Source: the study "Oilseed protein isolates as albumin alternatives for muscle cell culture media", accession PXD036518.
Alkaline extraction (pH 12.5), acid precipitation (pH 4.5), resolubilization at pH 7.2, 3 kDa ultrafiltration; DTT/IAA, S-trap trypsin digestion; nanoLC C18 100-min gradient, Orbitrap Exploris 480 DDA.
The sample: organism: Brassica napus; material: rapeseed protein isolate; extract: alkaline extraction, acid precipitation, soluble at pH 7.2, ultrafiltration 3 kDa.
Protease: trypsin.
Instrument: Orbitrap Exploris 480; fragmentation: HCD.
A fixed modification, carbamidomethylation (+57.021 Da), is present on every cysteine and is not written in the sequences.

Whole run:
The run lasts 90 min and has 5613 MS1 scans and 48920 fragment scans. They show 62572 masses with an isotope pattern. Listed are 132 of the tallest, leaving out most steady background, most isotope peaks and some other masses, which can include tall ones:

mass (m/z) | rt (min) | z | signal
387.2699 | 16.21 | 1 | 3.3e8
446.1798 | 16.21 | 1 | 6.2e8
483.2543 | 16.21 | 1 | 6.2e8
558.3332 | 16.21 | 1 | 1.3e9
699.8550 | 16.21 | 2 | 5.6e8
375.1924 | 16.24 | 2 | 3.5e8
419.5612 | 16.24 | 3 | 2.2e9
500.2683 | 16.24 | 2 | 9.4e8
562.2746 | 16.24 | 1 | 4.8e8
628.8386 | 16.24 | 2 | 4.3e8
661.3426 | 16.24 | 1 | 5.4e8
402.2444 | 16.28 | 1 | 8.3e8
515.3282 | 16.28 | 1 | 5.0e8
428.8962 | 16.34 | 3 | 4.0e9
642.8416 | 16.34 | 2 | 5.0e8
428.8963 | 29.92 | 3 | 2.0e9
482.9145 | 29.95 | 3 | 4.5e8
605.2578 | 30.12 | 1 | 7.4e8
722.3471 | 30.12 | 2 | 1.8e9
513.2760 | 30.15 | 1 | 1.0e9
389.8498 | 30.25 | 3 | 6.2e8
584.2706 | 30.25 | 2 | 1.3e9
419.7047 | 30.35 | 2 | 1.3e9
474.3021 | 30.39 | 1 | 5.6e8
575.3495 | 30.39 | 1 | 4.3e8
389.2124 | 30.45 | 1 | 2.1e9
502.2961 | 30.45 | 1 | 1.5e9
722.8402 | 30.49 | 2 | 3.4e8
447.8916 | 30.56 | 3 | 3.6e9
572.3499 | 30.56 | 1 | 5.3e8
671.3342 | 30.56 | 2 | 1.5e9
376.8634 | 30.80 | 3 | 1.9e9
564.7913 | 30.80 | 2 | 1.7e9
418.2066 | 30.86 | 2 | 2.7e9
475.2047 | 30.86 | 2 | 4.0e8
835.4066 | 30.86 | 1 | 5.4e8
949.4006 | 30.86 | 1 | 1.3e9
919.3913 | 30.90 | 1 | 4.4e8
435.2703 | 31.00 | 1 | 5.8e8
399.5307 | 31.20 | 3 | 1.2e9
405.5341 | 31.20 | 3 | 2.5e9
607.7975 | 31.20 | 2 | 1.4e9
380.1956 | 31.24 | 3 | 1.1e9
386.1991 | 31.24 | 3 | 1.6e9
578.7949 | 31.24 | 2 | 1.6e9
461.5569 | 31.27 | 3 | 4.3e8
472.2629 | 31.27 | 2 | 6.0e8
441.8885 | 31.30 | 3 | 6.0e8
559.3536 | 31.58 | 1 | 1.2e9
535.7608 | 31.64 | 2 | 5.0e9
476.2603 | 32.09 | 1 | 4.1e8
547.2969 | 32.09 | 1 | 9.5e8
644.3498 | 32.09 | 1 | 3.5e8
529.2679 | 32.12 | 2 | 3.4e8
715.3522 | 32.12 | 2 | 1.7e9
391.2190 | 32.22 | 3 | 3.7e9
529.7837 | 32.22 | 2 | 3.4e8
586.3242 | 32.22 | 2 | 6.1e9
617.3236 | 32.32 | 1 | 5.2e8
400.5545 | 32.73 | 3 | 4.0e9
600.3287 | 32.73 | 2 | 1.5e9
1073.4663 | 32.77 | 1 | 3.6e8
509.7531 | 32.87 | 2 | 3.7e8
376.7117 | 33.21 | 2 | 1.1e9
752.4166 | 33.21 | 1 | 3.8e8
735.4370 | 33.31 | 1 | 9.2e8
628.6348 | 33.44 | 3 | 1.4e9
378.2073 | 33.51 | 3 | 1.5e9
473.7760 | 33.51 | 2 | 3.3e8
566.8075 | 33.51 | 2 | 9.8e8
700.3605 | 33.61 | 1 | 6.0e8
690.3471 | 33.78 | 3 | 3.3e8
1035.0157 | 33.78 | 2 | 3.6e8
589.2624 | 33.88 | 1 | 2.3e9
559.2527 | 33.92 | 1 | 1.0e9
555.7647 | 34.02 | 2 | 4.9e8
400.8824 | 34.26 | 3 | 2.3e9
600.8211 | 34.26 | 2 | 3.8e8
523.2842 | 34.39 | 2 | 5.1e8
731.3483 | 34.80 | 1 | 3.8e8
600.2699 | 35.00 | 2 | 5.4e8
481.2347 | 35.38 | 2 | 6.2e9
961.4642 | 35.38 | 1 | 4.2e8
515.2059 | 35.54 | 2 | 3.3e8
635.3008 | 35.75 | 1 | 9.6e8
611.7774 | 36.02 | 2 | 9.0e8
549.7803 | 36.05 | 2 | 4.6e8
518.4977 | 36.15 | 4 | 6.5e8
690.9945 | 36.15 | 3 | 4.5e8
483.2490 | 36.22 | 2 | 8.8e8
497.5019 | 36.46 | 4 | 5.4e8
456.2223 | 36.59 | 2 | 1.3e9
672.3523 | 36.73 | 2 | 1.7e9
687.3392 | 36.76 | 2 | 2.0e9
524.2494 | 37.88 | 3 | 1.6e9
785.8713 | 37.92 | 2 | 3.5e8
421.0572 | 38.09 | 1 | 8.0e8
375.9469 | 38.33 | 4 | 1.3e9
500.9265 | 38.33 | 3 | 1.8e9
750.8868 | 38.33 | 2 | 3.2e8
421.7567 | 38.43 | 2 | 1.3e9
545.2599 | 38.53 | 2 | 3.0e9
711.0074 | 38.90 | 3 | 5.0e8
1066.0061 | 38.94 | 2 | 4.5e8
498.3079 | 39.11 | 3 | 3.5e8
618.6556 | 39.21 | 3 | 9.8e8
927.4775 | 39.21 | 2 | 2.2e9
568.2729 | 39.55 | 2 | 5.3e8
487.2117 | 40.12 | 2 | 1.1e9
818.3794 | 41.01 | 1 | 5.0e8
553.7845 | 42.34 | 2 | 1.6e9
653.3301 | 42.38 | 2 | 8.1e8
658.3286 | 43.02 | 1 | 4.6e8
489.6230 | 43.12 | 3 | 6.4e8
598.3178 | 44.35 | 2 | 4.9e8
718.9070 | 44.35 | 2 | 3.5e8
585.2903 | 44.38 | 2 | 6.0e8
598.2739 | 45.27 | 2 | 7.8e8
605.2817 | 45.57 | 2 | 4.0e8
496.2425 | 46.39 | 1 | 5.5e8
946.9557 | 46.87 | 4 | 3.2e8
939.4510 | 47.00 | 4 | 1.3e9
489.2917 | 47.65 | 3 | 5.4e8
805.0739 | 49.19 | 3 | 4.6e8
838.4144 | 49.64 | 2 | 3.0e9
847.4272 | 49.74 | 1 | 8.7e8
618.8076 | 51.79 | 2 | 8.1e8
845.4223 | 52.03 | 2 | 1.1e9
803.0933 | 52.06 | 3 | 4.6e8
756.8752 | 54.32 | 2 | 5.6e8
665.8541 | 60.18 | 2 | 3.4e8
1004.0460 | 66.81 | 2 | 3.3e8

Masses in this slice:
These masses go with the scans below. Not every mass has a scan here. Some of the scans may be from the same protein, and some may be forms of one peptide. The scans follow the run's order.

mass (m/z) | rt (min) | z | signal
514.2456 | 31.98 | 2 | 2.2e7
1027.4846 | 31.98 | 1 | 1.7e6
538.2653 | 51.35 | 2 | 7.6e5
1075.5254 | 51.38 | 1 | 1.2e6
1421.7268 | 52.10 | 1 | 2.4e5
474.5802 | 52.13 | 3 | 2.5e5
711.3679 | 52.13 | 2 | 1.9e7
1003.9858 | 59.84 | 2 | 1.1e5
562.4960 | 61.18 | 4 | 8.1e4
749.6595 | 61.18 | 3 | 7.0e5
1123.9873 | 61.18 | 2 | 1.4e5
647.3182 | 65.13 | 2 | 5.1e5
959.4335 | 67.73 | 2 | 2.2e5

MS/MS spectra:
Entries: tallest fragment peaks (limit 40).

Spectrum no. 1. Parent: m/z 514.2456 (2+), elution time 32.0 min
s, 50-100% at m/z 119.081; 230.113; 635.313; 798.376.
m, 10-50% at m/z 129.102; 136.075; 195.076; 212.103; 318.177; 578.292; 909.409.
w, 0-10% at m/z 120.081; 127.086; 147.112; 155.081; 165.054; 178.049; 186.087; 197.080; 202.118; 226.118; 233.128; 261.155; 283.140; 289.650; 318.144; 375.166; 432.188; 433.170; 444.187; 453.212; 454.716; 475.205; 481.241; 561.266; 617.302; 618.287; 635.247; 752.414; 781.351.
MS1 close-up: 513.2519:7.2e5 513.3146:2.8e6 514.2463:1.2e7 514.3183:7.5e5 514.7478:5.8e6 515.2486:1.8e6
Peak annotations:
y1: 147.11
y2: 261.16
y3: 318.18
y4: 481.24
y5: 578.29
y5 2+: 289.65
y6: 635.31
y7: 798.38
b2: 230.11
y1-H2O: 129.10
y5-NH3: 561.27
y6-NH3: 618.29
y7-NH3: 781.35
y8-NH3: 909.41
b2-H2O: 212.10
b3-H2O: 375.17
b4-H2O: 432.19
b4-NH3: 433.17
a2: 202.12
int GP-CO: 127.09
int GP: 155.08
int YGP: 318.14
Y immonium: 136.08
Assignment: TQYGPYGNK [99%]
Source protein: Jacalin-type lectin domain-containing protein (HID58_002894, A0ABQ8ENJ6)

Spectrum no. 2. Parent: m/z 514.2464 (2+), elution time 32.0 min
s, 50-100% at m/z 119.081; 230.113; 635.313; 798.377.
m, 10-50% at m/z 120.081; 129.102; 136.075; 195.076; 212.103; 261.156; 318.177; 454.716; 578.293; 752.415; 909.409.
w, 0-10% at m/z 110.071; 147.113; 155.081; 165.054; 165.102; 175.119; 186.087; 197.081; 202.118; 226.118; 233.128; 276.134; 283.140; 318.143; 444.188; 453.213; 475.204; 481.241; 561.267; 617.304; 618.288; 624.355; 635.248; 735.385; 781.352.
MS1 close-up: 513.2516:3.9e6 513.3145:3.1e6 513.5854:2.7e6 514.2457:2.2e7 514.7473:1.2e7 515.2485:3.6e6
Same precursor as scan 1 and at about the same time. Shared peaks include that scan's b2, y1, y2, y3, y4, y5, y6 and y7.
Peak annotations:
y1: 147.11
y2: 261.16
y3: 318.18
y4: 481.24
y5: 578.29
y6: 635.31
y7: 798.38
b2: 230.11
y1-H2O: 129.10
y5-NH3: 561.27
y6-NH3: 618.29
y7-NH3: 781.35
y8-NH3: 909.41
b2-H2O: 212.10
a2: 202.12
int GP: 155.08
int YGP: 318.14
Y immonium: 136.08
Assignment: TQYGPYGNK [99%]
Source protein: Jacalin-type lectin domain-containing protein (HID58_002894, A0ABQ8ENJ6)

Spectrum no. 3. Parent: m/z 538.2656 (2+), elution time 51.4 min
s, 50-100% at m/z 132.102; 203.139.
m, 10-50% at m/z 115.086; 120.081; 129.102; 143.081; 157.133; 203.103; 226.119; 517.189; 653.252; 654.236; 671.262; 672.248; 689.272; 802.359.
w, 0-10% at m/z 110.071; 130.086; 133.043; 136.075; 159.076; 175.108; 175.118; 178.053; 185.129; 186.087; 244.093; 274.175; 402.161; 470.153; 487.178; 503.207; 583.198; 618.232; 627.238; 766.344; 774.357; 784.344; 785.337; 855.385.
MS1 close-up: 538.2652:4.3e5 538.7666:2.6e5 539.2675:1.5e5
Peak annotations:
y1: 132.10
y2: 203.14
y3: 274.18
b2: 203.10
b5: 503.21
b6: 618.23
b7: 689.27
b8: 802.36
y2-H2O: 185.13
b7-H2O: 671.26
b7-NH3: 672.25
b8-H2O: 784.34
b8-NH3: 785.34
b9-H2O: 855.39
a2: 175.11
a8: 774.36
int AA-CO: 115.09
int AA: 143.08
int TG: 159.08
int NE: 244.09
int TGNE: 402.16
Assignment: TTGNEDAIAAL [99%]
Source protein: Jacalin-type lectin domain-containing protein (HID58_002894, A0ABQ8ENJ6)

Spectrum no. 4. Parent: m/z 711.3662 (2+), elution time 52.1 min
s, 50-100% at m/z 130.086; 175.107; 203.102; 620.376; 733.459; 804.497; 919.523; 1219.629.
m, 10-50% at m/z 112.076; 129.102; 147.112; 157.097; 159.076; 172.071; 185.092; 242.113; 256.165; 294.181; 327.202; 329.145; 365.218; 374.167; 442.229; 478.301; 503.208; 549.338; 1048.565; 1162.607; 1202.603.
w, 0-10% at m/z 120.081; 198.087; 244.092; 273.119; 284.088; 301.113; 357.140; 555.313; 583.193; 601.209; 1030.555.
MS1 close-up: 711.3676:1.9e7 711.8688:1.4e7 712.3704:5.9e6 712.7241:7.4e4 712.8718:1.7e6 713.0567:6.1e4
Against scan 3, this peptide measures about 346.20 Da heavier. Recurring here: that scan's b2 and b5. Shifted by that mass: scan 3's y1 to 478.30 (y4 here), y2 to 549.34 (y5 here), y3 to 620.38 (y6 here).
Peak annotations:
y1: 147.11
y2: 294.18
y3: 365.22
y4: 478.30
y5: 549.34
y6: 620.38
y7: 733.46
y8: 804.50
y9: 919.52
y10: 1048.57
y11: 1162.61
y12: 1219.63
b2: 203.10
b4: 374.17
b5: 503.21
y1-H2O: 129.10
y1-NH3: 130.09
y10-H2O: 1030.56
y12-NH3: 1202.60
b2-H2O: 185.09
b3-H2O: 242.11
b4-NH3: 357.14
b6-NH3: 601.21
a2: 175.11
int TG: 159.08
int GN: 172.07
int NE: 244.09
int AIA: 256.17
int TGN: 273.12
int GNE: 301.11
int AIAA: 327.20
F immonium: 120.08
Assignment: TTGNEDAIAALAFK [99%]
Source protein: Jacalin-type lectin domain-containing protein (HID58_002894, A0ABQ8ENJ6)

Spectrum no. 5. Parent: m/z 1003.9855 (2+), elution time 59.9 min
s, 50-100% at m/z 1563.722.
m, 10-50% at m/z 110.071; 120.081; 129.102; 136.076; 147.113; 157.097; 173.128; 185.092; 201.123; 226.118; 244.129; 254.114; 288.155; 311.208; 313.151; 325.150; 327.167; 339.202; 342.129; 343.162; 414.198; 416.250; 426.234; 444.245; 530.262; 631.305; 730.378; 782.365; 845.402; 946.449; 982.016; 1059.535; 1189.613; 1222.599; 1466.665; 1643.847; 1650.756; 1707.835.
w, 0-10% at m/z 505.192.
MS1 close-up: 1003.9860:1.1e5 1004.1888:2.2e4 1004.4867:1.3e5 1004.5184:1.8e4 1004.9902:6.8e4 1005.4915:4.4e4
Peak annotations:
y1: 147.11
y4: 530.26
y5: 631.31
y6: 730.38
y7: 845.40
y8: 946.45
y9: 1059.54
y10: 1222.60
y12: 1466.67
y13: 1563.72
y13 2+: 782.37
y14: 1650.76
b2: 157.10
b3: 244.13
b5: 444.25
b3-H2O: 226.12
b4-H2O: 339.20
b5-H2O: 426.23
a2: 129.10
a5: 416.25
int SL-CO: 173.13
int SP: 185.09
int SL: 201.12
int SLS: 288.16
int PDE: 342.13
int PDEY: 505.19
Y immonium: 136.08
Assignment: GVSLSPDEYITDVTGYYK [99%]
Source protein: Jacalin-type lectin domain-containing protein (HID58_002894, A0ABQ8ENJ6)

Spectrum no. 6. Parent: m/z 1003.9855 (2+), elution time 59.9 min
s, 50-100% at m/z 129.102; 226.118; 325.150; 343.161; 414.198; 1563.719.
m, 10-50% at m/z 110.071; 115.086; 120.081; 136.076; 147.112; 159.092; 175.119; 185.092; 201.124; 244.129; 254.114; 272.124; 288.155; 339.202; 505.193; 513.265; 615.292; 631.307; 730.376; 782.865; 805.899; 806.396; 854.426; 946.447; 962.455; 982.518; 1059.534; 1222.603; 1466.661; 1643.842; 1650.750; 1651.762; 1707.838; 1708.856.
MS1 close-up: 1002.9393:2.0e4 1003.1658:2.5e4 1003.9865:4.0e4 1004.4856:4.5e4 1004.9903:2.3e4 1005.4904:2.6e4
The same precursor as scan 5 and at about the same time. Shared peaks include scan 5's y5, y6, y8, y9, y10, y12, y13 and y14.
Peak annotations:
y1: 147.11
y5: 631.31
y6: 730.38
y8: 946.45
y9: 1059.53
y10: 1222.60
y12: 1466.66
y13: 1563.72
y14: 1650.75
b3: 244.13
b3-H2O: 226.12
b4-H2O: 339.20
a2: 129.10
int SLS: 288.16
int PDEY: 505.19
Y immonium: 136.08
y14 iso1: 1651.76
Assignment: GVSLSPDEYITDVTGYYK [99%]
Source protein: Jacalin-type lectin domain-containing protein (HID58_002894, A0ABQ8ENJ6)

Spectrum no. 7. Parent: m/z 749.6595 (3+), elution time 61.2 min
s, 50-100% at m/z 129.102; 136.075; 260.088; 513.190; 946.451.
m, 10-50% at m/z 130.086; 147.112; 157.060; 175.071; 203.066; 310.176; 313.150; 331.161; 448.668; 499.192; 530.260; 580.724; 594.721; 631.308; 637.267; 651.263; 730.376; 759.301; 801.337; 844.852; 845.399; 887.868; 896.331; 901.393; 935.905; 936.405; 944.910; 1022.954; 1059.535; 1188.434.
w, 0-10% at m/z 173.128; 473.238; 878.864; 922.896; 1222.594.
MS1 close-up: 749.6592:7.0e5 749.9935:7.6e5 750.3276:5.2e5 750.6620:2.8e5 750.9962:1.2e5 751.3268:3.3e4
Against scan 5, this peptide measures about 240.00 Da heavier. Recurring here: scan 5's y1, y4, y5, y6, y7, y8, y9 and y10.
Peak annotations:
y1: 147.11
y2: 310.18
y3: 473.24
y4: 530.26
y5: 631.31
y6: 730.38
y7: 845.40
y8: 946.45
y9: 1059.54
y10: 1222.59
y13 2+: 801.34
y14 2+: 844.85
y15 2+: 901.39
y16 2+: 944.91
y18 2+: 1022.95
b2: 203.07
b3: 260.09
b9: 896.33
b11: 1188.43
y1-H2O: 129.10
y1-NH3: 130.09
y16-H2O 2+: 935.91
y16-NH3 2+: 936.41
a2: 175.07
Y immonium: 136.08
Assignment: SDGVSLSPDEYITDVTGYYK with a calcium ion in place of two protons (+37.947 Da); the site is not settled [90%]
Source protein: Jacalin-type lectin domain-containing protein (HID58_002894, A0ABQ8ENJ6)

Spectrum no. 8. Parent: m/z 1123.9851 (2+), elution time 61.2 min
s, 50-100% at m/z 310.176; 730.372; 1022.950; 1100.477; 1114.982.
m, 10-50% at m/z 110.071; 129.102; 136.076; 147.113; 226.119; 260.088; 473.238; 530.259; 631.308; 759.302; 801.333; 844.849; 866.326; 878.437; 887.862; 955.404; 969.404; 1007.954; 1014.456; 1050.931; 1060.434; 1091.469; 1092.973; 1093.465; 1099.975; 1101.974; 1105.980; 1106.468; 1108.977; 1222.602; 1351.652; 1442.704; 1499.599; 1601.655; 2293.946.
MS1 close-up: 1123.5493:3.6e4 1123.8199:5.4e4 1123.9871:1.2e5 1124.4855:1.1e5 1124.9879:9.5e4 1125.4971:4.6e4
Same neutral mass as scan 7, in a different charge state and at about the same time. The peaks in common include that scan's y3, y4, y5, y6, y10, y13 2+, y14 2+ and y18 2+.
Peak annotations:
y1: 147.11
y2: 310.18
y3: 473.24
y4: 530.26
y5: 631.31
y6: 730.37
y10: 1222.60
y11: 1351.65
y13: 1601.66
y13 2+: 801.33
y14 2+: 844.85
y18 2+: 1022.95
b3: 260.09
y1-H2O: 129.10
y18-NH3 2+: 1014.46
b14-H2O: 1499.60
precursor-H2O 2+: 1114.98
Y immonium: 136.08
Assignment: SDGVSLSPDEYITDVTGYYK and a calcium ion in place of two protons (+37.947 Da), position not fixed by the fragments [90%]
Source protein: Jacalin-type lectin domain-containing protein (HID58_002894, A0ABQ8ENJ6)

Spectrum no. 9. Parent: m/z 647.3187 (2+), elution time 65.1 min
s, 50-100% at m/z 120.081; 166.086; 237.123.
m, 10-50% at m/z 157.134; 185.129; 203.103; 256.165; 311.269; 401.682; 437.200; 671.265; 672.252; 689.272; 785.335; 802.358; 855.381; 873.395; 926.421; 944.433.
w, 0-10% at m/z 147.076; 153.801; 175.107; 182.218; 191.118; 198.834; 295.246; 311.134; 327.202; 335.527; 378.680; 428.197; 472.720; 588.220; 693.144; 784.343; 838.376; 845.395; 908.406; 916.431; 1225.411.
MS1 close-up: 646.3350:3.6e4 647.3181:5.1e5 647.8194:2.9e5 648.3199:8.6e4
Against scan 4, the neutral mass is about 128.10 Da lighter. Shared peaks include scan 4's b2. Moved by the same mass: that scan's y2 to 166.09 (y1 here), y3 to 237.12 (y2 here).
Peak annotations:
y1: 166.09
y2: 237.12
b2: 203.10
b7: 689.27
b8: 802.36
b9: 873.40
b10: 944.43
b7-H2O: 671.27
b7-NH3: 672.25
b8-H2O: 784.34
b8-NH3: 785.34
b9-H2O: 855.38
b10-H2O: 926.42
a2: 175.11
a9: 845.40
int AI-CO: 157.13
int AI: 185.13
int AIA: 256.17
int AIAA: 327.20
F immonium: 120.08
Assignment: TTGNEDAIAALAF [99%]
Source protein: Jacalin-type lectin domain-containing protein (HID58_002894, A0ABQ8ENJ6)

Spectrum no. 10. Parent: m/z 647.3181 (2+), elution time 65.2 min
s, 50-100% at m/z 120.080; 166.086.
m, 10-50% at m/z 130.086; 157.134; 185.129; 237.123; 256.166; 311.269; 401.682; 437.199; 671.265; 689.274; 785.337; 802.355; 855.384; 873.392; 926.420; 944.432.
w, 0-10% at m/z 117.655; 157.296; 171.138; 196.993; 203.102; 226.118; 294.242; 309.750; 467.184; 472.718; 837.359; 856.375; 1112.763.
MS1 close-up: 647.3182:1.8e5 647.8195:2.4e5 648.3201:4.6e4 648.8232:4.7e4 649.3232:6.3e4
The same precursor as scan 9 and at about the same time. The peaks in common include scan 9's b2, b7, b8, b9, b10, y1 and y2.
Peak annotations:
y1: 166.09
y2: 237.12
b2: 203.10
b7: 689.27
b8: 802.36
b9: 873.39
b10: 944.43
b7-H2O: 671.27
b8-NH3: 785.34
b9-H2O: 855.38
b10-H2O: 926.42
int AI-CO: 157.13
int AI: 185.13
int AIA: 256.17
F immonium: 120.08
Assignment: TTGNEDAIAALAF [99%]
Source protein: Jacalin-type lectin domain-containing protein (HID58_002894, A0ABQ8ENJ6)

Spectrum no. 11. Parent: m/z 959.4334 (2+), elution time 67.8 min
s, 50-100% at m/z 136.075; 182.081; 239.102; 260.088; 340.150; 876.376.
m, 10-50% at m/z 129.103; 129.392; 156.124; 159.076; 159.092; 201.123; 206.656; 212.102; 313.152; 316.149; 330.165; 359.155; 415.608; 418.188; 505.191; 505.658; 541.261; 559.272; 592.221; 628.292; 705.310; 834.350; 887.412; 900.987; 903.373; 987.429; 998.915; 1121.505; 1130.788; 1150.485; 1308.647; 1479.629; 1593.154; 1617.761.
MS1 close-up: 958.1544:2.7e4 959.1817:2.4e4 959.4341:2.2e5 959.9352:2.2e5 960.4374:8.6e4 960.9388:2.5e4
Peak annotations:
y1: 182.08
y2: 239.10
y3: 340.15
b3: 260.09
b4: 359.16
b6: 559.27
b10: 987.43
b11: 1150.49
b14: 1479.63
b6-H2O: 541.26
b7-H2O: 628.29
int TG: 159.08
int SL: 201.12
int TDV: 316.15
int ITD: 330.17
int PDEY: 505.19
Y immonium: 136.08
Assignment: SDGVSLSPDEYITDVTGY [99%]
Source protein: Jacalin-type lectin domain-containing protein (HID58_002894, A0ABQ8ENJ6)

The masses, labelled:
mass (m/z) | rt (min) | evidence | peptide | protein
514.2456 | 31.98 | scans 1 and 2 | TQYGPYGNK | Jacalin-type lectin domain-containing protein (A0ABQ8ENJ6)
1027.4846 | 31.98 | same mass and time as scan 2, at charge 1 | TQYGPYGNK | Jacalin-type lectin domain-containing protein (A0ABQ8ENJ6)
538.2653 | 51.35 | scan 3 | TTGNEDAIAAL | Jacalin-type lectin domain-containing protein (A0ABQ8ENJ6)
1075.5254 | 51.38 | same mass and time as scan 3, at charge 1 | TTGNEDAIAAL | Jacalin-type lectin domain-containing protein (A0ABQ8ENJ6)
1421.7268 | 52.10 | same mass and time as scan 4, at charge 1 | TTGNEDAIAALAFK | Jacalin-type lectin domain-containing protein (A0ABQ8ENJ6)
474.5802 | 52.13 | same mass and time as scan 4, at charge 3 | TTGNEDAIAALAFK | Jacalin-type lectin domain-containing protein (A0ABQ8ENJ6)
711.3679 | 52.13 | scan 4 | TTGNEDAIAALAFK | Jacalin-type lectin domain-containing protein (A0ABQ8ENJ6)
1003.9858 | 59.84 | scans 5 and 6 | GVSLSPDEYITDVTGYYK | Jacalin-type lectin domain-containing protein (A0ABQ8ENJ6)
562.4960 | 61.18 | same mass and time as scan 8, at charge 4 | SDGVSLSPDEYITDVTGYYK, carrying a calcium ion in place of two protons (+37.947 Da) at an undetermined site | Jacalin-type lectin domain-containing protein (A0ABQ8ENJ6)
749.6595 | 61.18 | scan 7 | SDGVSLSPDEYITDVTGYYK with a calcium ion in place of two protons (+37.947 Da) (unlocalised) | Jacalin-type lectin domain-containing protein (A0ABQ8ENJ6)
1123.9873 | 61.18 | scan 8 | SDGVSLSPDEYITDVTGYYK and a calcium ion in place of two protons (+37.947 Da), position not fixed by the fragments | Jacalin-type lectin domain-containing protein (A0ABQ8ENJ6)
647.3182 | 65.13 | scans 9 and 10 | TTGNEDAIAALAF | Jacalin-type lectin domain-containing protein (A0ABQ8ENJ6)
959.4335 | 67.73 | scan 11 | SDGVSLSPDEYITDVTGY | Jacalin-type lectin domain-containing protein (A0ABQ8ENJ6)

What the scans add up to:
- Scans 1, 2, 3, 4, 5, 6, 7, 8, 9, 10 and 11: 7 peptides of Jacalin-type lectin domain-containing protein (HID58_002894, A0ABQ8ENJ6). These scans cover residues 50-83 and 87-95 of its 460 residues.